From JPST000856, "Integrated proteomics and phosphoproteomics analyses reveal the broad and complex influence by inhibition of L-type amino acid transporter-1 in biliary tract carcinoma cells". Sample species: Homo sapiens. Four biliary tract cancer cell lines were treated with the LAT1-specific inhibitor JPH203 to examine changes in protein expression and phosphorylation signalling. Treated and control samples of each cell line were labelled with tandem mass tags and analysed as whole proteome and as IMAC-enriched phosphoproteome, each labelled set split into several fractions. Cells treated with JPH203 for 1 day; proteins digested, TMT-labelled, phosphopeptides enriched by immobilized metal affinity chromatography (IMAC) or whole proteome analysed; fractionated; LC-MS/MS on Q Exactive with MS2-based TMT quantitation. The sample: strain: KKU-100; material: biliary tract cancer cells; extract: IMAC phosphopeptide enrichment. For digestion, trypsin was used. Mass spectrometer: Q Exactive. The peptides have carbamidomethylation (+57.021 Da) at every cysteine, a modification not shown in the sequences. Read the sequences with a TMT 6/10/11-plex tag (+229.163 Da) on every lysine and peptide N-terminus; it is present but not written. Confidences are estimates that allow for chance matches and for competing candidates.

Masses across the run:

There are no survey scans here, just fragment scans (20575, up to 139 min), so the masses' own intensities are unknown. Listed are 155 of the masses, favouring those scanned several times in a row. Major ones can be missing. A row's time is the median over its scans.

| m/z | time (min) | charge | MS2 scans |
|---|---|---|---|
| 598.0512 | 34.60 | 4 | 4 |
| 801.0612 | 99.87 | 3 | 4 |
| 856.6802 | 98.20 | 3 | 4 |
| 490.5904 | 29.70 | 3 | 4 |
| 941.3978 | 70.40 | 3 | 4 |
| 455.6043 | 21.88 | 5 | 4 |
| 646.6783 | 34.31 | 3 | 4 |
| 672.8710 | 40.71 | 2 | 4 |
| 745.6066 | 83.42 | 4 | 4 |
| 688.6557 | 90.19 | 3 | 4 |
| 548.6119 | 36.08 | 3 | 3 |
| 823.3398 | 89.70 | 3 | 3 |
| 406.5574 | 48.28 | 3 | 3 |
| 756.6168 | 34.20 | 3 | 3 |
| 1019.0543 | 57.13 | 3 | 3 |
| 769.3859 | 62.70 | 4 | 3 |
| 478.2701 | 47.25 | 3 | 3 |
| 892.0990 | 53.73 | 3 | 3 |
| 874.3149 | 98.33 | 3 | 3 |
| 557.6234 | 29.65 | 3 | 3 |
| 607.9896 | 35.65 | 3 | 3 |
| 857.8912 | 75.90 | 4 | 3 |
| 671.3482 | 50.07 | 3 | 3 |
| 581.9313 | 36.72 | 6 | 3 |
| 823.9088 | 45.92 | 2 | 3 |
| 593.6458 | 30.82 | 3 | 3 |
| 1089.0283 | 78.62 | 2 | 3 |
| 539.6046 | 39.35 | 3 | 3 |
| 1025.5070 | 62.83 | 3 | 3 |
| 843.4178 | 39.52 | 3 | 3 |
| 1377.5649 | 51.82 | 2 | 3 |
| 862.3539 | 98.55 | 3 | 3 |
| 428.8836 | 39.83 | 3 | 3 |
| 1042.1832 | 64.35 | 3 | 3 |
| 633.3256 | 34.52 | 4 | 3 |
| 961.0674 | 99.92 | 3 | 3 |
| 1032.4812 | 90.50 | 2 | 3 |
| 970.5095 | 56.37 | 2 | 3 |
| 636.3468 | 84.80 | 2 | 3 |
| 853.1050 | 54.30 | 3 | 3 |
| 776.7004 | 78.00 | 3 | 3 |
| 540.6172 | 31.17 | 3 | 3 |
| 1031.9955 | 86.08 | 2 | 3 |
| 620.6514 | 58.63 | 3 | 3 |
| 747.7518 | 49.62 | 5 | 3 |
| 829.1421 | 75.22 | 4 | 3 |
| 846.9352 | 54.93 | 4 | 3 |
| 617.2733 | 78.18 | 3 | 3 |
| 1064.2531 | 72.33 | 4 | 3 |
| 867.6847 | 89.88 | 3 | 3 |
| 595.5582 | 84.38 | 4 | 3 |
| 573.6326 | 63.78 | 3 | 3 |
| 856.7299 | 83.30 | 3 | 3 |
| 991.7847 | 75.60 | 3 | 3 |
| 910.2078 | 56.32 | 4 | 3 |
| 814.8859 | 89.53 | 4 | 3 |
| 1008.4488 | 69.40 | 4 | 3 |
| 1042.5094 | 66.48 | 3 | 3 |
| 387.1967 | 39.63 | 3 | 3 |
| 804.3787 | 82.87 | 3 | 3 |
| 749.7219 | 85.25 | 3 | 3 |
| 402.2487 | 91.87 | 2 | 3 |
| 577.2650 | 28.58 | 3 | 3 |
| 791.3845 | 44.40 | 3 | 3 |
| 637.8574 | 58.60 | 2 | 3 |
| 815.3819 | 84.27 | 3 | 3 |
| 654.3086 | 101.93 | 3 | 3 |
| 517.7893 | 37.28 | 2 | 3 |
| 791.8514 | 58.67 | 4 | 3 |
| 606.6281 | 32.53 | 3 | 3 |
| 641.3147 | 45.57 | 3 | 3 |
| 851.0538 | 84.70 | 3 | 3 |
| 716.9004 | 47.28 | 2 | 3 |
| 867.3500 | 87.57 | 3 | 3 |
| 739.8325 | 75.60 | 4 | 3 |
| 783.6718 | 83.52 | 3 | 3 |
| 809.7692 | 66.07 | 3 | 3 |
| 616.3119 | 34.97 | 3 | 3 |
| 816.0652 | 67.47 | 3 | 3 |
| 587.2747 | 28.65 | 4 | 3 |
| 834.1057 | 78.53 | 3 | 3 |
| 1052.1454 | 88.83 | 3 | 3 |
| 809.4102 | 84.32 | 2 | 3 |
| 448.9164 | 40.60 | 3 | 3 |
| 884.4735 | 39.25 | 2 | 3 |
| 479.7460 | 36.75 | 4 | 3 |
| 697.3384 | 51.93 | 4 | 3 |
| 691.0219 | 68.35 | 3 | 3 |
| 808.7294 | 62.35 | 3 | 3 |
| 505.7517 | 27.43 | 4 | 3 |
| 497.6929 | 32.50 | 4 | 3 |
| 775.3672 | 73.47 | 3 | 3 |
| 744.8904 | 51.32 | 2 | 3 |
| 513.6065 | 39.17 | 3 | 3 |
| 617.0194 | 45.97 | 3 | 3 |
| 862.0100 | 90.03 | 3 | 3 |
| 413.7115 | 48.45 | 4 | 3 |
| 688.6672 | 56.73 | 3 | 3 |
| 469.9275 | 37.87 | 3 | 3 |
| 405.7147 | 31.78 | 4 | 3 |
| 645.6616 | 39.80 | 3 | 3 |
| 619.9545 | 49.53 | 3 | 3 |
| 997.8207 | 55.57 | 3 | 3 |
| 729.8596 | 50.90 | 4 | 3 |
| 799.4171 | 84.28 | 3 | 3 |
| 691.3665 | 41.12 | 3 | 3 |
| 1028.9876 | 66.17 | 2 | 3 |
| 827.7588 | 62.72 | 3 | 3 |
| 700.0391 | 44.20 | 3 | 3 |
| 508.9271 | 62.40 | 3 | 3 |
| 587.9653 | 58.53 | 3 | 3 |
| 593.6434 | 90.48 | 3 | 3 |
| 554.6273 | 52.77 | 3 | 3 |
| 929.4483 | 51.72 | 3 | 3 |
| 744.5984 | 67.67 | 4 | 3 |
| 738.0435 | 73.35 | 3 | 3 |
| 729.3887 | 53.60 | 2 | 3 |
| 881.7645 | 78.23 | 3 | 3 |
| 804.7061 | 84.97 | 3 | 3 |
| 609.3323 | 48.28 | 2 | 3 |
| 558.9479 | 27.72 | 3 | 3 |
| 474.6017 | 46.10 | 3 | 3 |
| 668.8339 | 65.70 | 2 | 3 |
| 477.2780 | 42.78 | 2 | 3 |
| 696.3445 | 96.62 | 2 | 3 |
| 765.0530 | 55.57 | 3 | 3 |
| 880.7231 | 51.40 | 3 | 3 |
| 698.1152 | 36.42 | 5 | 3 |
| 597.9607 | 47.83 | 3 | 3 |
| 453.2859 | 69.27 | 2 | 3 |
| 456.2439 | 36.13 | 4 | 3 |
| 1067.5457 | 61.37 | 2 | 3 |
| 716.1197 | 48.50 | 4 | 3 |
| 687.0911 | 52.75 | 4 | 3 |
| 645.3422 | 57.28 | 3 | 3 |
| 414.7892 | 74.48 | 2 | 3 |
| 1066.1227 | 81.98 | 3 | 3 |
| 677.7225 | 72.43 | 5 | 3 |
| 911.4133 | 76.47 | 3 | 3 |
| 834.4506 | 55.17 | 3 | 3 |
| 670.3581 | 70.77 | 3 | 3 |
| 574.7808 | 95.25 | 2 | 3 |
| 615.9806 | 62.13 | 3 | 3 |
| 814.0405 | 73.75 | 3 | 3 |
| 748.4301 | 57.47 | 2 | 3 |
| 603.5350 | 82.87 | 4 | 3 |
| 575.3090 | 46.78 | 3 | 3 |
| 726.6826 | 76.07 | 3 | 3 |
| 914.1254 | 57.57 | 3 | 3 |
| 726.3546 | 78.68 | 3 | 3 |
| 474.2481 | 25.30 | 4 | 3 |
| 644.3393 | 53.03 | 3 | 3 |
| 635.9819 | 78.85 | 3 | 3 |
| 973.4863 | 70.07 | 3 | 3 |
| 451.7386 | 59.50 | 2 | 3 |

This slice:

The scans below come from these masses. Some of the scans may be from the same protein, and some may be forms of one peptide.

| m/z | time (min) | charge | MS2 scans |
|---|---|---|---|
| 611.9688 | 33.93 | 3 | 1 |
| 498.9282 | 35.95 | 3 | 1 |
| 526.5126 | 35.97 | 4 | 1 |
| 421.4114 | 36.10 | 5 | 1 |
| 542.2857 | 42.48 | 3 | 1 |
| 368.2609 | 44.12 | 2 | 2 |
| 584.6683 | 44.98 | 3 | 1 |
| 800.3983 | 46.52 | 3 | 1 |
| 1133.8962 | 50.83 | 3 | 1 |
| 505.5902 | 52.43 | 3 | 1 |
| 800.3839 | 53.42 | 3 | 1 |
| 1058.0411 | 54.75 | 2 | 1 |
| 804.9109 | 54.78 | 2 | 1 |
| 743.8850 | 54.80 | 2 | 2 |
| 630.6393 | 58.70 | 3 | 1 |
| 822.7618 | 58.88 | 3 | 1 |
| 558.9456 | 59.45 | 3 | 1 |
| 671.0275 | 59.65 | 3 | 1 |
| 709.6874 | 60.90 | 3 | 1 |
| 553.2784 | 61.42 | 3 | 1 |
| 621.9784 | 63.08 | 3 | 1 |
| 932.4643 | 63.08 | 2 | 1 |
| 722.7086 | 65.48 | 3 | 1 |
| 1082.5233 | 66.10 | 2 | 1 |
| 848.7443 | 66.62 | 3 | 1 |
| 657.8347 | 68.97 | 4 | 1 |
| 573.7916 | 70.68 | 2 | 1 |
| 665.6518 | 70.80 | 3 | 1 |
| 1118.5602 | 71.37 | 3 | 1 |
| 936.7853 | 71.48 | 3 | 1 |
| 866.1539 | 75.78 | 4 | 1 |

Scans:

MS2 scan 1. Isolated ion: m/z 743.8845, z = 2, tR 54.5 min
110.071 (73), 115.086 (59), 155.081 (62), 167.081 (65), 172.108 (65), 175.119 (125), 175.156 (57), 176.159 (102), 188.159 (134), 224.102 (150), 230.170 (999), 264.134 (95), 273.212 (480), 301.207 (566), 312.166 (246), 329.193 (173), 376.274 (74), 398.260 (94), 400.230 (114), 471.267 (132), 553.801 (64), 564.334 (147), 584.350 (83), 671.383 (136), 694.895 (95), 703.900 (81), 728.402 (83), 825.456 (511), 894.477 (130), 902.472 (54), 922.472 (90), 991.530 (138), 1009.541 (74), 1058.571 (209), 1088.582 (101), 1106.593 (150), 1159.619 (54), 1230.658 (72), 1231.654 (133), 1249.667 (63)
Best candidate: APPS[+79.9663]PGSLAAPGR [0.99]
Labelled peaks: 230.17 (intact tag), 301.21 (b1), 825.46 (y9), 273.21 (a1), 312.17 (y3-NH3), 329.19 (y3), 564.33 (b4-H3PO4), 991.53 (y11-H3PO4), 671.38 (y7), 471.27 (y5), 894.48 (y10-H3PO4), 175.12 (y1), 400.23 (y4), 1088.58 (y12-H3PO4), 694.90 (precursor-H3PO4^2), 398.26 (b2), 728.40 (y8), 584.35 (y6), 155.08 (internal-PG)

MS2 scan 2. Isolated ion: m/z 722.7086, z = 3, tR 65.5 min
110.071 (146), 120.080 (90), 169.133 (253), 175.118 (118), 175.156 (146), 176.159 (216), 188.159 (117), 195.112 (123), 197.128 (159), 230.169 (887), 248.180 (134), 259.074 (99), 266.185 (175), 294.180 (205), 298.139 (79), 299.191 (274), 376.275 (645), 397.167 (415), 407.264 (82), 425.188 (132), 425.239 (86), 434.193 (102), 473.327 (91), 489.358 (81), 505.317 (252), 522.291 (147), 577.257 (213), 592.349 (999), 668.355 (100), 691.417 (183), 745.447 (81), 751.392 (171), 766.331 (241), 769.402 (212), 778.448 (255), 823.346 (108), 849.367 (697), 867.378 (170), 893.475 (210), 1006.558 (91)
Best candidate: S[+79.9663]PTGNTPPVIDSVSEK [0.99]
Labelled peaks: 592.35 (y3), 230.17 (intact tag), 849.37 (b6-H2O), 376.28 (y1), 397.17 (b1), 778.45 (y5), 169.13 (internal-PV-CO), 505.32 (y2), 766.33 (b5), 577.26 (b3-H2O), 769.40 (b6-H3PO4), 893.48 (y6), 294.18 (internal-PPV), 691.42 (y4), 867.38 (b6), 197.13 (internal-PV), 522.29 (internal-PPVID), 195.11 (internal-PP), 668.36 (b5-H3PO4), 1006.56 (y7), 425.24 (internal-PVID), 407.26 (internal-PPVI)

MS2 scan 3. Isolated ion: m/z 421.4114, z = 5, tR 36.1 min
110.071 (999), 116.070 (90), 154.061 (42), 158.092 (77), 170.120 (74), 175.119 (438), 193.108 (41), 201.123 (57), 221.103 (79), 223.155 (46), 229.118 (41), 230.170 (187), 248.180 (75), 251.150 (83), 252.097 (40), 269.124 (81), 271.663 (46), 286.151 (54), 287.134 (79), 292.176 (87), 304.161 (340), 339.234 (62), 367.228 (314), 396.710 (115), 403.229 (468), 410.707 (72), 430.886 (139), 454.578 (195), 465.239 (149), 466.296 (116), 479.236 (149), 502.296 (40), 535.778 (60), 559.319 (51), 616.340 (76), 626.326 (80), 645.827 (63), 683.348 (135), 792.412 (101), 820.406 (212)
Best candidate: HVCGHHLHT[+79.9663]VGGVVER [0.99]
Labelled peaks: 110.07 (Imm-H), 403.23 (y3), 175.12 (y1), 304.16 (y2), 367.23 (b1), 820.41 (b5), 230.17 (intact tag), 479.24 (b6^2), 683.35 (b4), 466.30 (b2), 792.41 (a5), 251.15 (internal-HL), 626.33 (b3), 287.13 (y2-NH3), 158.09 (y1-NH3), 616.34 (y6), 410.71 (b5^2), 645.83 (b9-H3PO4^2), 339.23 (a1), 535.78 (b7^2), 201.12 (internal-VE-CO), 286.15 (y2-H2O), 559.32 (y5), 223.16 (internal-HL-CO), 229.12 (internal-VE), 502.30 (y4)

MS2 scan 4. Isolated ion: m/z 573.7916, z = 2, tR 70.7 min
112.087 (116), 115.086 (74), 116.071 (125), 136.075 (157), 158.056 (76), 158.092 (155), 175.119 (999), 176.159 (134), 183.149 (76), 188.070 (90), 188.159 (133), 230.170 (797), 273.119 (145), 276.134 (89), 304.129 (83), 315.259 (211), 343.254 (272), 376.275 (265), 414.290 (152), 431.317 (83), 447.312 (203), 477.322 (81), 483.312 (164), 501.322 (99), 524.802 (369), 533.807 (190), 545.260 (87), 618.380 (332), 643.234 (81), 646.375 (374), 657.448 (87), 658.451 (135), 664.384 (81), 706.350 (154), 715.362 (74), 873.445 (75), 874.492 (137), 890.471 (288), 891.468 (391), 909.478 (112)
Best candidate: LAS[+79.9663]YLDR [0.99]
Labelled peaks: 175.12 (y1), 230.17 (intact tag), 646.38 (b4-H3PO4), 524.80 (precursor-H3PO4^2), 343.25 (b1), 315.26 (a1), 483.31 (b3-H3PO4), 136.08 (Imm-Y), 158.09 (y1-NH3), 706.35 (y6-H3PO4), 414.29 (b2), 273.12 (y2-NH3), 874.49 (b6-H3PO4), 112.09 (Imm-R-NH3)

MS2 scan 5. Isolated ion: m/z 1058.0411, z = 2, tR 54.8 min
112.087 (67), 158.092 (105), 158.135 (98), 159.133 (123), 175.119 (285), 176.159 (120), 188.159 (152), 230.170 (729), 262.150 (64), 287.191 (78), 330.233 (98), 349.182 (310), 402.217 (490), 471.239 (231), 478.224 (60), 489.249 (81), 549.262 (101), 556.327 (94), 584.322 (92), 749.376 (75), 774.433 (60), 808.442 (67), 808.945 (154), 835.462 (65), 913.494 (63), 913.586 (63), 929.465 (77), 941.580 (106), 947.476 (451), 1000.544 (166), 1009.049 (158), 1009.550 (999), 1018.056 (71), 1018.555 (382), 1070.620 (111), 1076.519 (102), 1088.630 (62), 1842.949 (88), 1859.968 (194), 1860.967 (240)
Best candidate: GDS[+79.9663]LKEPTSIAESSR [0.99]
Labelled peaks: 230.17 (intact tag), 402.22 (b2), 947.48 (y9), 349.18 (y3), 175.12 (y1), 471.24 (b3-H3PO4), 1009.05 (precursor-H3PO4^2), 1070.62 (b6-H3PO4), 941.58 (b5-H3PO4), 158.09 (y1-NH3), 1076.52 (y10), 549.26 (y5), 584.32 (b4-H3PO4), 287.19 (b1), 929.47 (y9-H2O), 749.38 (y7), 112.09 (Imm-R-NH3), 808.44 (y13-H3PO4^2), 262.15 (y2), 478.22 (y4)

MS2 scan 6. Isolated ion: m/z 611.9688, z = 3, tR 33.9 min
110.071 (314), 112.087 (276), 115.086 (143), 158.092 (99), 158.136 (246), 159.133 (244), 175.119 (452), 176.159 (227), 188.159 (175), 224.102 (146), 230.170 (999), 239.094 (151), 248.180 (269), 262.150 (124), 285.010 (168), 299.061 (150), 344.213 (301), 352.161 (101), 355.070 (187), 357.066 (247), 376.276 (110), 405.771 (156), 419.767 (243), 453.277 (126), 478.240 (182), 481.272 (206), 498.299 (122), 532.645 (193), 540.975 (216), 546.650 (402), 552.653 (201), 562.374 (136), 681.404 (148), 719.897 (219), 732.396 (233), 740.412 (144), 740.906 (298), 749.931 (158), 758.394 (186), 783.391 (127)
Best candidate: NHKPS[+79.9663]RS[+79.9663]FSR [0.70]; or NHKPS[+79.9663]RSFS[+79.9663]R [0.20]
Labelled peaks (top candidate): 230.17 (intact tag), 175.12 (y1), 110.07 (Imm-H), 344.21 (b1), 112.09 (Imm-R-NH3), 419.77 (b3^2), 481.27 (b2), 478.24 (y4-H3PO4), 453.28 (a2), 262.15 (y2), 158.09 (y1-NH3)

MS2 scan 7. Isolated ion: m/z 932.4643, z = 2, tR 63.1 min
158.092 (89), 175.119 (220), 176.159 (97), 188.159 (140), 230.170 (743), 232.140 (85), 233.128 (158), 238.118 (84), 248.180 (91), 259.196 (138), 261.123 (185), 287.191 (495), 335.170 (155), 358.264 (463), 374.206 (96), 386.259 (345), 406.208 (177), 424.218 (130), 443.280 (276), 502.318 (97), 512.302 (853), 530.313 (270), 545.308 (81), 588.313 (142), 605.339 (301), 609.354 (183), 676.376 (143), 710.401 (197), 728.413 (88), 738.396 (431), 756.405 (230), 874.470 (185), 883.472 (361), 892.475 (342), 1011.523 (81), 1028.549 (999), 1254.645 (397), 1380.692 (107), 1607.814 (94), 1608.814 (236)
Best candidate: GVGS[+79.9663]PEPGPTAPYLGR [0.99]
Labelled peaks: 1028.55 (y10), 512.30 (b4-H3PO4), 230.17 (intact tag), 287.19 (b1), 358.26 (a2), 738.40 (b6-H3PO4), 1254.65 (y12), 883.47 (precursor-H3PO4^2), 386.26 (b2), 892.48 (b8-H3PO4), 605.34 (y5), 443.28 (b3), 175.12 (y1), 261.12 (internal-PY), 874.47 (y8), 609.35 (b5-H3PO4), 233.13 (internal-PY-CO), 676.38 (y6), 588.31 (y5-NH3), 259.20 (a1), 424.22 (internal-PGPTA), 1380.69 (y14-H3PO4), 374.21 (internal-PYL), 158.09 (y1-NH3), 232.14 (y2), 1011.52 (y10-NH3)

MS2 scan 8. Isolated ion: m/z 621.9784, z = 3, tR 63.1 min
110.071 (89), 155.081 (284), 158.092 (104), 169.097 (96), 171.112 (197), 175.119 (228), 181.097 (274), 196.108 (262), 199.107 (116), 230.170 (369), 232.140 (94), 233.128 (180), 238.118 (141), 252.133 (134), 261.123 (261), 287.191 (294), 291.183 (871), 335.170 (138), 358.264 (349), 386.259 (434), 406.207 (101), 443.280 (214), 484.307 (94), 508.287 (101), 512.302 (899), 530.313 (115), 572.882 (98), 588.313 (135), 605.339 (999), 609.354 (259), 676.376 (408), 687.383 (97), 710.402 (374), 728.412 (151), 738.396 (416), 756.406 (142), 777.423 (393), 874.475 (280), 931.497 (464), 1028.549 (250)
The same neutral mass as scan 7, at another charge and at about the same time. Recurring here: that scan's b2, b3, y1, y2, y5, y6, y8 and y10.
Best candidate: GVGS[+79.9663]PEPGPTAPYLGR [0.99]
Labelled peaks: 605.34 (y5), 512.30 (b4-H3PO4), 931.50 (y9), 386.26 (b2), 738.40 (b6-H3PO4), 676.38 (y6), 777.42 (y7), 230.17 (intact tag), 358.26 (a2), 287.19 (b1), 155.08 (internal-PG), 874.48 (y8), 181.10 (internal-PT-H2O), 261.12 (internal-PY), 609.35 (b5-H3PO4), 1028.55 (y10), 175.12 (y1), 443.28 (b3), 171.11 (internal-LG), 233.13 (internal-PY-CO), 588.31 (y5-NH3), 252.13 (internal-PGP), 199.11 (internal-PT), 158.09 (y1-NH3), 508.29 (y4), 169.10 (internal-AP), 232.14 (y2)

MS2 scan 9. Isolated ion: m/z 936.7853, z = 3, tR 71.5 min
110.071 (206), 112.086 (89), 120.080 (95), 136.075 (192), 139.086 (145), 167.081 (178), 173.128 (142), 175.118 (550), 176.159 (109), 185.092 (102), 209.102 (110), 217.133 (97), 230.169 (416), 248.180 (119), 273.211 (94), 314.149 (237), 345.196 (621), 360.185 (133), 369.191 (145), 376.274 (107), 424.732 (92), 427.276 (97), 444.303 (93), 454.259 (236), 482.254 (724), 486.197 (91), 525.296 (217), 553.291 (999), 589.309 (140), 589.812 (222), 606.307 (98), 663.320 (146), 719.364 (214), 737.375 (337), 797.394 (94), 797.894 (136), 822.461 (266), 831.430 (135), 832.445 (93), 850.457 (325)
Best candidate: DHAPSIPTS[+79.9663]PFGDSLESSTELRR [0.65]; or DHAPSIPT[+79.9663]SPFGDSLESSTELRR [0.25]
Labelled peaks (top candidate): 553.29 (b3), 482.25 (b2), 345.20 (b1), 175.12 (y1), 230.17 (intact tag), 737.38 (b5), 850.46 (b6), 822.46 (a6), 454.26 (a2), 525.30 (a3), 719.36 (b5-H2O), 110.07 (Imm-H), 167.08 (internal-PS-H2O), 369.19 (b5^2), 589.31 (y10^2), 797.89 (y14^2 13C), 831.43 (y7-NH3), 360.19 (b5-H2O^2), 209.10 (internal-HA), 185.09 (internal-PS), 427.28 (y3-NH3), 120.08 (Imm-F), 797.39 (y14^2), 444.30 (y3), 832.45 (b6-H2O), 424.73 (y7^2), 112.09 (Imm-R-NH3)

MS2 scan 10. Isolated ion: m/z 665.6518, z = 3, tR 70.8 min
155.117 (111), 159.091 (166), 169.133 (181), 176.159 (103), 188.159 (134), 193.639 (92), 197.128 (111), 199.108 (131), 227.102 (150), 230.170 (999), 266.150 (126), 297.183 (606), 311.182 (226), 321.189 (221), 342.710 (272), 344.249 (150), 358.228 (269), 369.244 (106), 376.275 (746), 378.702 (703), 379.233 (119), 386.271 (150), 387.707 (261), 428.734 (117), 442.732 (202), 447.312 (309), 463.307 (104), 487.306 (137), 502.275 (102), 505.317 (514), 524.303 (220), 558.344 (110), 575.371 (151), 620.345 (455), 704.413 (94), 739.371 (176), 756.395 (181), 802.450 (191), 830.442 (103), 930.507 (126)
Best candidate: RWS[+79.9663]DQLS[+79.9663]LDEK [0.99]
Labelled peaks: 230.17 (intact tag), 376.28 (y1), 378.70 (b4-H3PO4^2), 505.32 (y2), 620.35 (y3), 321.19 (b3-H3PO4^2), 442.73 (b5-H3PO4^2), 802.45 (y5-H3PO4), 756.40 (b4-H3PO4), 159.09 (Imm-W), 386.27 (b1), 487.31 (y2-H2O), 193.64 (b1^2)

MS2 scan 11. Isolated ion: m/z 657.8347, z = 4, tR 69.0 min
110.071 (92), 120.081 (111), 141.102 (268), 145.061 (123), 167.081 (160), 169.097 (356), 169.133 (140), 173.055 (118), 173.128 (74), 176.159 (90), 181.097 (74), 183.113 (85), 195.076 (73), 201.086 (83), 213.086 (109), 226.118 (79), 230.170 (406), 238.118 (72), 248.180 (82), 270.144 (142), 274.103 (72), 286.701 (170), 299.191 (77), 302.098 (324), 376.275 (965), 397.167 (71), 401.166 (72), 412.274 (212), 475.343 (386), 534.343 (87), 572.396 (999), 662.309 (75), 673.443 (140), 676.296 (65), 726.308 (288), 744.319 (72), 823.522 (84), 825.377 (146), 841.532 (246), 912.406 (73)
Best candidate: S[+79.9663]LM[+15.9949]SVSGAETVN[+0.9840]GEVPATPVK [0.80]; or S[+79.9663]LM[+15.9949]SVSGAETVNGEVPATPVK selected as M+1 [0.10]
Labelled peaks (top candidate): 572.40 (y3), 376.28 (y1), 230.17 (intact tag), 475.34 (y2), 169.10 (internal-PA), 302.10 (internal-N[+0.9840]GE), 726.31 (b4-H2O), 141.10 (internal-PA-CO), 841.53 (y6), 412.27 (b2-H3PO4), 286.70 (y3^2), 825.38 (b5-H2O), 270.14 (internal-PAT), 673.44 (y4), 145.06 (internal-SG), 173.06 (internal-N[+0.9840]G), 823.52 (y6-H2O), 201.09 (internal-AE), 912.41 (b6-H2O), 744.32 (b4), 401.17 (internal-VN[+0.9840]GE), 397.17 (b1)

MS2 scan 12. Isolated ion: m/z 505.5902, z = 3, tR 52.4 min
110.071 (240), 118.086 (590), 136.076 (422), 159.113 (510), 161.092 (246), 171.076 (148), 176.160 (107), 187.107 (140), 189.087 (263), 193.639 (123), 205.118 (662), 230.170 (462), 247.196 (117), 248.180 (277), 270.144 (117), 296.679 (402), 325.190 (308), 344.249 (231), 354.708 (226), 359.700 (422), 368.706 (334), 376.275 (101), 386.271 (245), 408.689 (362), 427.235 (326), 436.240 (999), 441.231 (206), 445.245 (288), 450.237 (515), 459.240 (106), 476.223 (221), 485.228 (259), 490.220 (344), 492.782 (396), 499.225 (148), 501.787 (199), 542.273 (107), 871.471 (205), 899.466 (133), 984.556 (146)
Best candidate: RHS[+79.9663]GSYLVTSV [0.98]
Labelled peaks: 205.12 (y2), 118.09 (y1), 450.24 (b6-H3PO4^2), 230.17 (intact tag), 136.08 (Imm-Y), 296.68 (b3-H3PO4^2), 408.69 (b5-H2O^2), 490.22 (b6-H2O^2), 368.71 (b5-H3PO4^2), 325.19 (b4-H3PO4^2), 189.09 (internal-TS), 161.09 (internal-TS-CO), 386.27 (b1), 110.07 (Imm-H), 171.08 (internal-TS-H2O), 499.23 (b6^2), 187.11 (y2-H2O), 899.47 (b6-H3PO4), 193.64 (b1^2)

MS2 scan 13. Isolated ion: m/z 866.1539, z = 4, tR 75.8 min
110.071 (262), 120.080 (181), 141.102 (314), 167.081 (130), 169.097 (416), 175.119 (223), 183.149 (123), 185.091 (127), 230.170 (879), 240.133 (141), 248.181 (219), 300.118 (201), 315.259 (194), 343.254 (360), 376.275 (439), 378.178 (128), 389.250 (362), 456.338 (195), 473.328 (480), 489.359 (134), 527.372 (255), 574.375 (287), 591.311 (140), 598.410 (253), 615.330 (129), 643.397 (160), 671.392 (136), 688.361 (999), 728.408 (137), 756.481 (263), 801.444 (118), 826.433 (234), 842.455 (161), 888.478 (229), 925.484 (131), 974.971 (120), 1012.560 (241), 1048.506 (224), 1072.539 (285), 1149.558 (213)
Best candidate: LLAAS[+79.9663]GSNSPTRSES[+79.9663]PEPAATCSLPSDLTR [0.35]; or LLAASGSNS[+79.9663]PTRSES[+79.9663]PEPAATCSLPSDLTR [0.15]; or LLAAS[+79.9663]GSNSPTRS[+79.9663]ESPEPAATCSLPSDLTR [0.10]; or LLAASGS[+79.9663]NSPTRSES[+79.9663]PEPAATCSLPSDLTR [0.10]
Labelled peaks (top candidate): 688.36 (y6), 230.17 (intact tag), 389.25 (y3), 343.25 (b1), 527.37 (b3), 598.41 (b4), 1012.56 (b9-H3PO4), 888.48 (y8), 1048.51 (y9), 175.12 (y1), 1149.56 (y10), 300.12 (internal-PSD), 456.34 (b2), 315.26 (a1), 240.13 (internal-PAA), 591.31 (y5), 801.44 (y7)

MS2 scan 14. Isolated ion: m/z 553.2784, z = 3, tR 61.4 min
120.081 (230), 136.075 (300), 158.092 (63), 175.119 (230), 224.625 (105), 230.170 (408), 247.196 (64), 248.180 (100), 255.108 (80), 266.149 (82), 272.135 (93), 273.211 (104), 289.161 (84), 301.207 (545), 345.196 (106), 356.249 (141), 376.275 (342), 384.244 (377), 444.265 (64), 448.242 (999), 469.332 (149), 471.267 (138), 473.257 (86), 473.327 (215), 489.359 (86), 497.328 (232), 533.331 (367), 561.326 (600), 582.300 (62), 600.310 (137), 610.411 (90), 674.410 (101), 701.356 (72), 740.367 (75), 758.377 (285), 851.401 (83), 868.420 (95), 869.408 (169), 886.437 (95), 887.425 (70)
Best candidate: AM[+15.9949]LLQGTES[+79.9663]LNR [0.95]
Labelled peaks: 448.24 (b2), 561.33 (b3), 301.21 (b1), 230.17 (intact tag), 384.24 (b2-CH4SO), 533.33 (a3), 758.38 (y7-H3PO4), 497.33 (b3-CH4SO), 175.12 (y1), 471.27 (y4-H3PO4), 600.31 (y5-H3PO4), 273.21 (a1), 674.41 (b4), 886.44 (y8-H3PO4), 272.14 (y2-NH3), 610.41 (b4-CH4SO), 289.16 (y2), 701.36 (y6-H3PO4), 158.09 (y1-NH3)

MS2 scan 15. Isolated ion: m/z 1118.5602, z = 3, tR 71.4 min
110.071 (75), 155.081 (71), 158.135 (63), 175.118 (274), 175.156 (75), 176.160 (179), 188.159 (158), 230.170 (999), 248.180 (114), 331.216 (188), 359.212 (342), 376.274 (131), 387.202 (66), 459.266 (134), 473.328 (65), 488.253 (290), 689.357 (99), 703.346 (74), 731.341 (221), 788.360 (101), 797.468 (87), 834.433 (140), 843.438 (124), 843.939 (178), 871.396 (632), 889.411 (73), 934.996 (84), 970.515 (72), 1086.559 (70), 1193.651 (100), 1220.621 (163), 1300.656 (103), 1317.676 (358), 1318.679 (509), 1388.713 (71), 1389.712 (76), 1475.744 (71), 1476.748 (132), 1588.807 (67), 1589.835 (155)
Best candidate: EEGGEGT[+79.9663]PVKQDLSAPPGYTLTENVAR [0.90]; or EEGGEGTPVKQDLS[+79.9663]APPGYTLTENVAR [0.05]
Labelled peaks (top candidate): 230.17 (intact tag), 871.40 (b7-H3PO4), 1318.68 (y12 13C), 1317.68 (y12), 359.21 (b1), 488.25 (b2), 175.12 (y1), 731.34 (b5), 331.22 (a1), 1220.62 (y11), 834.43 (b12-H3PO4^2), 459.27 (y4), 1300.66 (y12-NH3), 788.36 (b6), 689.36 (y6), 797.47 (internal-PVKQD), 1389.71 (y13 13C), 703.35 (a5), 1475.74 (y14), 1388.71 (y13), 155.08 (internal-PG)

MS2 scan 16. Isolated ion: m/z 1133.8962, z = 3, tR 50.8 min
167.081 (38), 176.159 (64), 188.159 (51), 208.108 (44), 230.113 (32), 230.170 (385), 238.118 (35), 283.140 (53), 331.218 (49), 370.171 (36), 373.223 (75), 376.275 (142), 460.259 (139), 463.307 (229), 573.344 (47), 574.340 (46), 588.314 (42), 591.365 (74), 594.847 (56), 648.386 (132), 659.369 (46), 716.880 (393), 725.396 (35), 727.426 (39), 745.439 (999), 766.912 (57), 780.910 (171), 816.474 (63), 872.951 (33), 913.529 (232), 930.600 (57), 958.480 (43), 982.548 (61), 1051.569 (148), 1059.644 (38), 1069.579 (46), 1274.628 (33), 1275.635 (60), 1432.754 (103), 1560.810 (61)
Best candidate: TEIKEEEDQPSTSATQSS[+79.9663]PAPGQSK [0.95]
Labelled peaks: 745.44 (y5), 716.88 (b8^2), 230.17 (intact tag), 913.53 (y7), 463.31 (y2), 780.91 (b9^2), 376.28 (y1), 460.26 (b2), 648.39 (y4), 1432.75 (b8), 373.22 (y5^2), 591.37 (y3), 816.47 (y6), 982.55 (y8-H3PO4), 1560.81 (b9), 930.60 (b4), 594.85 (b6^2), 283.14 (internal-PGQ), 331.22 (b1), 573.34 (b3), 659.37 (b7^2), 1069.58 (y9-H3PO4), 574.34 (y3-NH3), 958.48 (b13-NH3^2), 727.43 (y5-H2O), 1059.64 (b5), 370.17 (internal-PGQS), 872.95 (b11^2), 230.11 (internal-TQ)

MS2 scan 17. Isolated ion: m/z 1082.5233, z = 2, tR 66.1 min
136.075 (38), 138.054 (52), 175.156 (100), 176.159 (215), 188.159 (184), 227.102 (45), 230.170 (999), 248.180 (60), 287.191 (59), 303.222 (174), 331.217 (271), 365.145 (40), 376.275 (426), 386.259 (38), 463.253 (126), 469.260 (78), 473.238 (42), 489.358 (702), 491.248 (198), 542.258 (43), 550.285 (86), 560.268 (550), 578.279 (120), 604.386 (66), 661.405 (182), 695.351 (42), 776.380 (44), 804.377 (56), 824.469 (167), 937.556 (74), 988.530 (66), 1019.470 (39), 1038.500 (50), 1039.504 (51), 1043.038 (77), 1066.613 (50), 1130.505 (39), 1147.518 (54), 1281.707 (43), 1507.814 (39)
Best candidate: TCSPES[+79.9663]QQIYGDIK [0.95]
Labelled peaks: 230.17 (intact tag), 489.36 (y2), 560.27 (b3-H2O), 376.28 (y1), 331.22 (b1), 491.25 (b2), 661.41 (y4), 303.22 (a1), 824.47 (y5), 463.25 (a2), 578.28 (b3), 550.29 (a3), 937.56 (y6), 604.39 (y3), 804.38 (b5), 227.10 (internal-PE), 776.38 (a5), 473.24 (b2-H2O), 136.08 (Imm-Y)

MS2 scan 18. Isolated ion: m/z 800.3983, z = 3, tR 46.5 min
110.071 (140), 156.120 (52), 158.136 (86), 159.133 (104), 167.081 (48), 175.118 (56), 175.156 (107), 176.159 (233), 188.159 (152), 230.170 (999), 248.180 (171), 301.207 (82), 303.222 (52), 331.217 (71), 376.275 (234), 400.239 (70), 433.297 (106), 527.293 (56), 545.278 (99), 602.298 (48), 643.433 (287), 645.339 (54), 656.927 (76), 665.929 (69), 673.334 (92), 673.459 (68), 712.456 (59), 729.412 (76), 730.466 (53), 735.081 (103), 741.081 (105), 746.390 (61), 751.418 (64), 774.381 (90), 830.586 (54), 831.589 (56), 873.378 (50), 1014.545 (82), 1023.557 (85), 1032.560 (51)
Best candidate: TS[+79.9663]SSSDDSKRS[+79.9663]PLGK [0.20]; or TS[+79.9663]SSS[+79.9663]DDSKRSPLGK [0.10]; or TS[+79.9663]S[+79.9663]SSDDSKRSPLGK [0.10]; or TS[+79.9663]SS[+79.9663]SDDSKRSPLGK [0.10]
Labelled peaks (top candidate): 230.17 (intact tag), 643.43 (y4), 376.28 (y1), 433.30 (y2), 656.93 (y8-H3PO4^2), 331.22 (b1), 400.24 (b2-H3PO4), 746.39 (b10-H3PO4^2), 712.46 (y5-H3PO4), 303.22 (a1)

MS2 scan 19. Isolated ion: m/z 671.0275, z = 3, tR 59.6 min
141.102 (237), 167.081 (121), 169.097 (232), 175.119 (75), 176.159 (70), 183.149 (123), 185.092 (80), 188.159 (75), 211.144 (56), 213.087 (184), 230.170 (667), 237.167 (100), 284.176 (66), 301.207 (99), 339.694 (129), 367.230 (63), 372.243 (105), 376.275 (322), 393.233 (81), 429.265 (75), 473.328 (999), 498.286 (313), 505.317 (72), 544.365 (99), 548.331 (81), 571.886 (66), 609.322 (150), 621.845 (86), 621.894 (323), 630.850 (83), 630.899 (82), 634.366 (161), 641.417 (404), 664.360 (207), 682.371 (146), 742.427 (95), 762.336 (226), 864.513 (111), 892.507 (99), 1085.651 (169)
Best candidate: AAGS[+79.9663]PSPLPAPDPAPK [0.95]
Labelled peaks: 473.33 (y2), 230.17 (intact tag), 641.42 (y4), 376.28 (y1), 498.29 (b4-H3PO4), 141.10 (internal-PA-CO), 169.10 (internal-PA), 762.34 (b6-H2O), 213.09 (internal-PD), 682.37 (b6-H3PO4), 183.15 (internal-PL-CO), 167.08 (internal-PS-H2O), 372.24 (b2), 237.17 (y2^2), 892.51 (b8-H3PO4), 301.21 (b1), 544.37 (y3), 185.09 (internal-PS), 429.27 (b3), 211.14 (internal-PL)

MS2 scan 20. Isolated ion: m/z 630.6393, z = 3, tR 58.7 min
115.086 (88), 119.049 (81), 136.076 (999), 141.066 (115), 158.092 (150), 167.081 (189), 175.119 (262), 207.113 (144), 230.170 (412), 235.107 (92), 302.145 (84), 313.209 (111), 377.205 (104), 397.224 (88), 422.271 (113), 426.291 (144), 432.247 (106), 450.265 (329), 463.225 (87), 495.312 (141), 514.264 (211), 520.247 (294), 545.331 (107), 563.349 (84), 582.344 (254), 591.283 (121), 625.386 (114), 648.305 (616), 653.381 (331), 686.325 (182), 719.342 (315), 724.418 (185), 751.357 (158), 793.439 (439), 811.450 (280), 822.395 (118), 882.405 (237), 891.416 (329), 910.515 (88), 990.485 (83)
Best candidate: PVS[+79.9663]SAASVYAGAGGSGSR [0.90]; or PVSS[+79.9663]AASVYAGAGGSGSR [0.10]
Labelled peaks (top candidate): 136.08 (Imm-Y), 648.31 (y8), 230.17 (intact tag), 653.38 (b5-H3PO4), 891.42 (b7-H2O), 719.34 (y9), 520.25 (y6), 811.45 (b7-H3PO4), 175.12 (y1), 582.34 (b4-H3PO4), 882.41 (y10), 724.42 (b6-H3PO4), 751.36 (b5), 158.09 (y1-NH3), 207.11 (internal-YA-CO), 426.29 (b2), 495.31 (b3-H3PO4), 591.28 (y7), 822.40 (b6), 235.11 (internal-YA), 910.52 (b8-H3PO4), 463.23 (y5), 302.15 (y3-NH3), 990.49 (b8-H2O)

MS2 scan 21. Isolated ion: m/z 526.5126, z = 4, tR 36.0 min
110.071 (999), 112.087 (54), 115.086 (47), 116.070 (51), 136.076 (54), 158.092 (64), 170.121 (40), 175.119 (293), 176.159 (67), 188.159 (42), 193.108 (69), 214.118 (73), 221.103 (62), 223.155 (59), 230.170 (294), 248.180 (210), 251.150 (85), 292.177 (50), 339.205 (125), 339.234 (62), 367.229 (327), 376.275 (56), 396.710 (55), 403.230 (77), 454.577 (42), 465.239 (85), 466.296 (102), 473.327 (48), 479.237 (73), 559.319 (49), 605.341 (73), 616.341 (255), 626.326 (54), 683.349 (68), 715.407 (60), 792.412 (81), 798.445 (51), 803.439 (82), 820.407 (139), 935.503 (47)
The same neutral mass as scan 3, at another charge and at about the same time. The peaks in common include that scan's b3, b4, b5, b6^2, y1, y3, y5 and y6.
Best candidate: HVCGHHLHT[+79.9663]VGGVVER [0.99]
Labelled peaks: 110.07 (Imm-H), 367.23 (b1), 230.17 (intact tag), 175.12 (y1), 616.34 (y6), 820.41 (b5), 466.30 (b2), 251.15 (internal-HL), 792.41 (a5), 403.23 (y3), 479.24 (b6^2), 214.12 (internal-VGG), 683.35 (b4), 158.09 (y1-NH3), 339.23 (a1), 715.41 (y7), 223.16 (internal-HL-CO), 112.09 (Imm-R-NH3), 626.33 (b3), 798.45 (y8-H3PO4), 559.32 (y5), 935.50 (y9-H3PO4)

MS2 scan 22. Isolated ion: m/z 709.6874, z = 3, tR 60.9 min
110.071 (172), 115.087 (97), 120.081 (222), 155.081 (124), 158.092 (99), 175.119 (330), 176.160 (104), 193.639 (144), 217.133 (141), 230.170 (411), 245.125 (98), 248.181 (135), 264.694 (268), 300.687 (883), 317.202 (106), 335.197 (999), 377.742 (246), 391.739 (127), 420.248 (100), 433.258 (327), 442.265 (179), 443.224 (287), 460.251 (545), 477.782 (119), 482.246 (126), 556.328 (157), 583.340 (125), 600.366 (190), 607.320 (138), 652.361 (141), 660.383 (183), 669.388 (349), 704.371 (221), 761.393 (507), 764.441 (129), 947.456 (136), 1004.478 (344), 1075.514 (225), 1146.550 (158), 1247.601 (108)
Best candidate: RVDS[+79.9663]ITAAGGEGPFPTSR [0.99]
Labelled peaks: 335.20 (b4-H3PO4^2), 300.69 (b3^2), 460.25 (y4), 761.39 (y7), 230.17 (intact tag), 669.39 (b4-H3PO4), 1004.48 (y10), 175.12 (y1), 443.22 (y4-NH3), 1075.51 (y11), 120.08 (Imm-F), 704.37 (y6), 600.37 (b3), 442.27 (b6-H3PO4^2), 1146.55 (y12), 193.64 (b1^2), 607.32 (y5), 947.46 (y9), 391.74 (b5-H3PO4^2), 482.25 (b6-H2O^2), 583.34 (b3-NH3), 155.08 (internal-GP), 477.78 (b7-H3PO4^2), 1247.60 (y13), 158.09 (y1-NH3), 245.13 (y2-NH3)

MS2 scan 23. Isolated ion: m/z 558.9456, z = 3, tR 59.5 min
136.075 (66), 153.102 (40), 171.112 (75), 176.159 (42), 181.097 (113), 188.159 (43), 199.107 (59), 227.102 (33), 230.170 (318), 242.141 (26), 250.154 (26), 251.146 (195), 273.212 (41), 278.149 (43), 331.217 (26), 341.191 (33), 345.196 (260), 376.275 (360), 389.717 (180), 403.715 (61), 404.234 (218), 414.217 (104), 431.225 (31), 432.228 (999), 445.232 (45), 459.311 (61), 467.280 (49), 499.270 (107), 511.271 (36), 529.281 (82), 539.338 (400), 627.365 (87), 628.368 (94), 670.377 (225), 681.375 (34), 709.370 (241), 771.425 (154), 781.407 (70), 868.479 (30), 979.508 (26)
Best candidate: DSPPT[+79.9663]PTMYK [0.99]
Labelled peaks: 432.23 (b2), 539.34 (y2), 376.28 (y1), 230.17 (intact tag), 345.20 (b1), 709.37 (b5-H3PO4), 670.38 (y3), 404.23 (a2), 771.43 (y4), 181.10 (internal-PT-H2O), 414.22 (b2-H2O), 529.28 (b3), 171.11 (internal-PT-CO), 136.08 (Imm-Y), 199.11 (internal-PT), 511.27 (b3-H2O), 868.48 (y5)

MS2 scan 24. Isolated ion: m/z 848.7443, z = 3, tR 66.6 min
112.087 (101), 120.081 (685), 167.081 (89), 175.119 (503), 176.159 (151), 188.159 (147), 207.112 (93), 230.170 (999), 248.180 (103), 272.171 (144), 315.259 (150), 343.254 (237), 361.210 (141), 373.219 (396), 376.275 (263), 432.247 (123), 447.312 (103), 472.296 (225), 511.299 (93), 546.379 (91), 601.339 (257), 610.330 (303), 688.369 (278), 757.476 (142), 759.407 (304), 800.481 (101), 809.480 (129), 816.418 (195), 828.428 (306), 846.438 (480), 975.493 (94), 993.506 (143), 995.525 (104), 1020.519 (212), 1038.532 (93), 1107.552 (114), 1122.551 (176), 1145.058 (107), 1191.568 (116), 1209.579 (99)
Best candidate: LEESASFESLSPSSRPAS[+79.9663]PTR [0.85]; or LEESASFESLS[+79.9663]PSSRPASPTR [0.10]
Labelled peaks (top candidate): 230.17 (intact tag), 120.08 (Imm-F), 175.12 (y1), 846.44 (b6), 373.22 (y3), 828.43 (b6-H2O), 759.41 (b5), 610.33 (y6-H3PO4), 688.37 (b4), 601.34 (b3), 343.25 (b1), 472.30 (b2), 1122.55 (b8), 315.26 (a1), 993.51 (b7), 1191.57 (b9-H2O), 112.09 (Imm-R-NH3), 1209.58 (b9), 975.49 (b7-H2O)

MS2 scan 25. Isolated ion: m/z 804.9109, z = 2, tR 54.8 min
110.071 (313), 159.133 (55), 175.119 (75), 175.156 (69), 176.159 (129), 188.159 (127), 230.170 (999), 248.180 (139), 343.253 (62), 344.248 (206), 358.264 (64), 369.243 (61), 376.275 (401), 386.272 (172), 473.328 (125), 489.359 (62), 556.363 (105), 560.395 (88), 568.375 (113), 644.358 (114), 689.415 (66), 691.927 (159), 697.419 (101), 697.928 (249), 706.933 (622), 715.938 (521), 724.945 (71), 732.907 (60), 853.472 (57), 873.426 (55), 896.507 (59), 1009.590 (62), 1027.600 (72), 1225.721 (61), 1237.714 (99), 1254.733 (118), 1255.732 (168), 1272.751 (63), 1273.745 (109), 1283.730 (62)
Best candidate: RLS[+79.9663]ESS[+79.9663]ALK [0.45]; or RLS[+79.9663]ES[+79.9663]SALK [0.30]; or RLSES[+79.9663]S[+79.9663]ALK [0.15]
Labelled peaks (top candidate): 230.17 (intact tag), 376.28 (y1), 386.27 (b1), 568.38 (b3-H3PO4), 697.42 (b4-H3PO4), 560.40 (y3), 358.26 (y1-H2O), 489.36 (y2)

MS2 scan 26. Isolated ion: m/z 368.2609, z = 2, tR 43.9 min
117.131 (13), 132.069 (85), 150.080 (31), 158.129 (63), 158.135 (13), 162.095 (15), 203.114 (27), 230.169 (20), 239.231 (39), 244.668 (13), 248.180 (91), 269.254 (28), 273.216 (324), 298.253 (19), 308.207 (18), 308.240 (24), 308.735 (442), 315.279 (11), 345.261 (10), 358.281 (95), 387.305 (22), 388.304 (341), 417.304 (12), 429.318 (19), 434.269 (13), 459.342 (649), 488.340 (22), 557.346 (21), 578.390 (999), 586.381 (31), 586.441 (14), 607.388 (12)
Best candidate: no peptide assigned

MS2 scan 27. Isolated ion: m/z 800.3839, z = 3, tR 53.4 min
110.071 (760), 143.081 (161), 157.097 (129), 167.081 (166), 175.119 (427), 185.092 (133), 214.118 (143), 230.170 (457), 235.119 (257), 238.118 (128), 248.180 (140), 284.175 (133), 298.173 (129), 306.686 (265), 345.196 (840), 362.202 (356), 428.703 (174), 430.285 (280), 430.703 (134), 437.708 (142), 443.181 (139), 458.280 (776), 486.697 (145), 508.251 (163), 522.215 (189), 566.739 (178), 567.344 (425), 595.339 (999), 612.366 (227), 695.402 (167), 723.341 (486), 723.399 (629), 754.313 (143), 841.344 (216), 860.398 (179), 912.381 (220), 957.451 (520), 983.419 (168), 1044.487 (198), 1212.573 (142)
Best candidate: DLHQPSLS[+79.9663]PASPHSQGFER [0.65]; or DLHQPS[+79.9663]LSPASPHSQGFER [0.30]
Labelled peaks (top candidate): 595.34 (b3), 345.20 (b1), 458.28 (b2), 110.07 (Imm-H), 723.40 (b4), 957.45 (y8), 723.34 (y6), 230.17 (intact tag), 175.12 (y1), 567.34 (a3), 362.20 (b4^2), 430.29 (a2), 235.12 (internal-PH), 1044.49 (y9), 860.40 (y7), 695.40 (a4), 167.08 (internal-PS-H2O), 508.25 (y4), 1212.57 (y11), 430.70 (y7^2), 185.09 (internal-PS), 157.10 (internal-PS-CO), 298.17 (b3^2)

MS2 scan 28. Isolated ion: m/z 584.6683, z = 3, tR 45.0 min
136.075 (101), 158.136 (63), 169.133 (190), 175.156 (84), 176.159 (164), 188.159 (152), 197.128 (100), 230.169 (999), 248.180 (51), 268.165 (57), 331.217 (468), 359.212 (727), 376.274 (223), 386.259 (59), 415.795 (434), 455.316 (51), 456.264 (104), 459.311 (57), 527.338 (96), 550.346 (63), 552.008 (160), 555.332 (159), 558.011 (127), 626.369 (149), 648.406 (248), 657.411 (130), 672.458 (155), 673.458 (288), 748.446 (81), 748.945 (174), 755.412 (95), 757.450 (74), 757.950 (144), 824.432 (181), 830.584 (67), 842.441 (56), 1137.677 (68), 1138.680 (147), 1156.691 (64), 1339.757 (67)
Best candidate: EPVAES[+79.9663]PKK [0.99]
Labelled peaks: 230.17 (intact tag), 359.21 (b1), 331.22 (a1), 415.80 (y3^2), 648.41 (y8-H3PO4^2), 376.27 (y1), 169.13 (internal-PV-CO), 824.43 (b6-H3PO4), 552.01 (precursor-H3PO4^3), 555.33 (b3), 626.37 (b4), 456.26 (b2), 197.13 (internal-PV), 527.34 (a3), 755.41 (b5), 830.58 (y3), 550.35 (y6-H3PO4^2), 268.17 (internal-PVA), 455.32 (internal-PK)

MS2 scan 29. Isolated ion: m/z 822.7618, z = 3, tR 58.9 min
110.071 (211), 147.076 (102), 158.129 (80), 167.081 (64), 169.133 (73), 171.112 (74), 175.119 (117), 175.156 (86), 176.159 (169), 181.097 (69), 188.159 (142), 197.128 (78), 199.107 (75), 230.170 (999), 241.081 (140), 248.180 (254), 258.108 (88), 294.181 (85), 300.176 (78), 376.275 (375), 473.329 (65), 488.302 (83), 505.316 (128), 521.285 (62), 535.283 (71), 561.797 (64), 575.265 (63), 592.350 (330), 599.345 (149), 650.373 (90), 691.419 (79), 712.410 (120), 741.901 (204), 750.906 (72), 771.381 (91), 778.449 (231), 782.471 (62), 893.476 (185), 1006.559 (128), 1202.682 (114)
Against scan 2, this peptide measures about 300.16 Da heavier. Shared peaks include that scan's y1, y2, y3, y4, y5, y6 and y7.
Best candidate: SGRS[+79.9663]PTGNTPPVIDSVSEK [0.80]; or S[+79.9663]GRSPTGNTPPVIDSVSEK [0.10]; or SGRSPTGNT[+79.9663]PPVIDSVSEK [0.05]
Labelled peaks (top candidate): 230.17 (intact tag), 376.28 (y1), 592.35 (y3), 778.45 (y5), 893.48 (y6), 599.35 (b4-H3PO4), 505.32 (y2), 1006.56 (y7), 1202.68 (y9), 650.37 (y10^2), 294.18 (internal-PPV), 691.42 (y4), 300.18 (b4-H3PO4^2), 535.28 (b9-H3PO4^2), 575.27 (b9-H2O^2)

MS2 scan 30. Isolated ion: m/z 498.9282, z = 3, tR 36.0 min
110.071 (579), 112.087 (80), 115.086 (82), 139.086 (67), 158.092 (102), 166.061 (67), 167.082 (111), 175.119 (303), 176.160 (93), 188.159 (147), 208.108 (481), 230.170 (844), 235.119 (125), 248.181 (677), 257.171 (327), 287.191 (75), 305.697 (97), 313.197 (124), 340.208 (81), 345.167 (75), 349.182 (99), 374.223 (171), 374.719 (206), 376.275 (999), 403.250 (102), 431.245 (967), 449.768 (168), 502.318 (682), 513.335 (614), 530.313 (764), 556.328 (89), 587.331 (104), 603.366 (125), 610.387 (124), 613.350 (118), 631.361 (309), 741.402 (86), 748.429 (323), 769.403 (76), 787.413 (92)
Best candidate: GSGVTSS[+79.9663]PHK [0.95]
Labelled peaks: 376.28 (y1), 431.25 (b3), 230.17 (intact tag), 530.31 (b4), 502.32 (a4), 513.34 (y2), 110.07 (Imm-H), 257.17 (y2^2), 631.36 (b5), 374.22 (b2), 603.37 (a5), 235.12 (internal-PH), 610.39 (y3), 613.35 (b5-H2O), 403.25 (a3), 305.70 (y3^2), 787.41 (b7-H3PO4), 340.21 (y4-H3PO4^2), 287.19 (b1)

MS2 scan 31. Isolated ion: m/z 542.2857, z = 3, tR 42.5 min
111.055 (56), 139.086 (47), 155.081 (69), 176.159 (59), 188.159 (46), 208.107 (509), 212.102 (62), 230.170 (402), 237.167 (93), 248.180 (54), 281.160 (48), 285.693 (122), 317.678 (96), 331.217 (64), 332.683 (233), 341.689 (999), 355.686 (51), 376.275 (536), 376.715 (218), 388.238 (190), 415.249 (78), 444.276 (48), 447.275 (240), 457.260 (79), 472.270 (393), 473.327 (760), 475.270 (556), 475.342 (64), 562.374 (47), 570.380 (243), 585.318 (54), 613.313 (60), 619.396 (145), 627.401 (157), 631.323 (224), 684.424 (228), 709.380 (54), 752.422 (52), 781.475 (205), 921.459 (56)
Best candidate: GAGGPAS[+79.9663]AQGSVK [0.99]
Labelled peaks: 376.28 (y1), 230.17 (intact tag), 472.27 (b4), 619.40 (y4), 415.25 (b3), 475.34 (y2), 709.38 (b7-H3PO4), 444.28 (a4), 562.37 (y3)

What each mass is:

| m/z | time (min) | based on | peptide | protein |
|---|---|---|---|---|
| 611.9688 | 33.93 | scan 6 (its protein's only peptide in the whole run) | NHKPS[+79.9663]RS[+79.9663]FSR (site uncertain) | SRSF3 (rests on one peptide) |
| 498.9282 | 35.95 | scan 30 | GSGVTSS[+79.9663]PHK | MTCL1 |
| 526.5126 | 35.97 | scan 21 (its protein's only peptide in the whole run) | HVCGHHLHT[+79.9663]VGGVVER | RELL1 (rests on one peptide) |
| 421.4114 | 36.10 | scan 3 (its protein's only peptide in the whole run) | HVCGHHLHT[+79.9663]VGGVVER | RELL1 (rests on one peptide) |
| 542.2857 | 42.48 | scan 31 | GAGGPAS[+79.9663]AQGSVK | MED13 |
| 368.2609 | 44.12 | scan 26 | no label | - |
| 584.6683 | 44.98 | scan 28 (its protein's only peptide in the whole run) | EPVAES[+79.9663]PKK | LENG8 (rests on one peptide) |
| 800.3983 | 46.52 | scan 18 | TS[+79.9663]SSSDDSKRS[+79.9663]PLGK (only a guess) | ZDHHC5, if the peptide is right |
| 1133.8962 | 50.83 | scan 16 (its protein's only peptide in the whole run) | TEIKEEEDQPSTSATQSS[+79.9663]PAPGQSK | EP300 (rests on one peptide) |
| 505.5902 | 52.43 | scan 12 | RHS[+79.9663]GSYLVTSV | APC |
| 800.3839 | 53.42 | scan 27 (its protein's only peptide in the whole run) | DLHQPSLS[+79.9663]PASPHSQGFER (site uncertain) | OSBPL8 (rests on one peptide) |
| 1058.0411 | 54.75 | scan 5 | GDS[+79.9663]LKEPTSIAESSR | ZDHHC5 |
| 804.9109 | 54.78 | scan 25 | RLS[+79.9663]ESS[+79.9663]ALK (site uncertain) | WRNIP1 |
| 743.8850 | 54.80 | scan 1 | APPS[+79.9663]PGSLAAPGR | MTCL1 |
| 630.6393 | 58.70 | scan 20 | PVS[+79.9663]SAASVYAGAGGSGSR (site uncertain) | KRT18 (or a close relative) |
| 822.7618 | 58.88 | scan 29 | SGRS[+79.9663]PTGNTPPVIDSVSEK (site uncertain) | APC |
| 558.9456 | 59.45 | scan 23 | DSPPT[+79.9663]PTMYK | ZDHHC5 |
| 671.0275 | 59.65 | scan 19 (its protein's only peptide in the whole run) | AAGS[+79.9663]PSPLPAPDPAPK | ASPSCR1 (rests on one peptide) |
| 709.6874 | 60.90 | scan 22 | RVDS[+79.9663]ITAAGGEGPFPTSR | MTCL1 |
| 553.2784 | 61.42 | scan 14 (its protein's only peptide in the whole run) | AM[+15.9949]LLQGTES[+79.9663]LNR | VTI1B (rests on one peptide) |
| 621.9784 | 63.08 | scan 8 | GVGS[+79.9663]PEPGPTAPYLGR | ZDHHC5 |
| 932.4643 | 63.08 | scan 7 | GVGS[+79.9663]PEPGPTAPYLGR | ZDHHC5 |
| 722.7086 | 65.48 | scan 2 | S[+79.9663]PTGNTPPVIDSVSEK | APC |
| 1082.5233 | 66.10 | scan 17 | TCSPES[+79.9663]QQIYGDIK | FLYWCH1 |
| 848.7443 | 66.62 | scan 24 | LEESASFESLSPSSRPAS[+79.9663]PTR (site uncertain) | APC |
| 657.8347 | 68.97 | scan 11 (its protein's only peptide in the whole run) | S[+79.9663]LM[+15.9949]SVSGAETVN[+0.9840]GEVPATPVK (uncertain) | RELL1 (rests on one peptide) |
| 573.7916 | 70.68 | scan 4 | LAS[+79.9663]YLDR | KRT18 (or a close relative) |
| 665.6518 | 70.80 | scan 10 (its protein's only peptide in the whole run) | RWS[+79.9663]DQLS[+79.9663]LDEK | WDFY3 (rests on one peptide) |
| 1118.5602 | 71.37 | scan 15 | EEGGEGT[+79.9663]PVKQDLSAPPGYTLTENVAR (site uncertain) | MTCL1 |
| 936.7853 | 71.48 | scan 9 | DHAPSIPTS[+79.9663]PFGDSLESSTELRR (site uncertain) | MTCL1 |
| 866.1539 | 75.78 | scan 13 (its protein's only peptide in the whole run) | LLAAS[+79.9663]GSNSPTRSES[+79.9663]PEPAATCSLPSDLTR (only a guess) | CREBZF, if the peptide is right (rests on one peptide) |

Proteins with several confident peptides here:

- Scans 1, 9, 15, 22 and 30: 5 peptides of Microtubule cross-linking factor 1 (MTCL1, Q9Y4B5). These scans cover residues 84-96, 614-636, 1520-1537, 1655-1664 and 1825-1851 of its 1905 residues.
- Scans 2, 12, 24 and 29: 4 peptides of Adenomatous polyposis coli protein (APC, P25054). These scans cover residues 2456-2476, 2671-2689 and 2833-2843 of its 2843 residues.
- Scans 3, 11 and 21: 2 peptides of RELT-like protein 1 (RELL1, Q8IUW5). These scans cover residues 174-189 and 244-264 of its 271 residues.
- Scans 4 and 20: 2 peptides of Keratin, type I cytoskeletal 18 (KRT18, P05783). These scans cover residues 28-45 and 91-97 of its 430 residues.
- Scans 5, 7, 8 and 23: 3 peptides of Palmitoyltransferase ZDHHC5 (ZDHHC5, Q9C0B5). These scans cover residues 344-353, 378-392 and 618-633 of its 715 residues. Scan 18 may belong here too.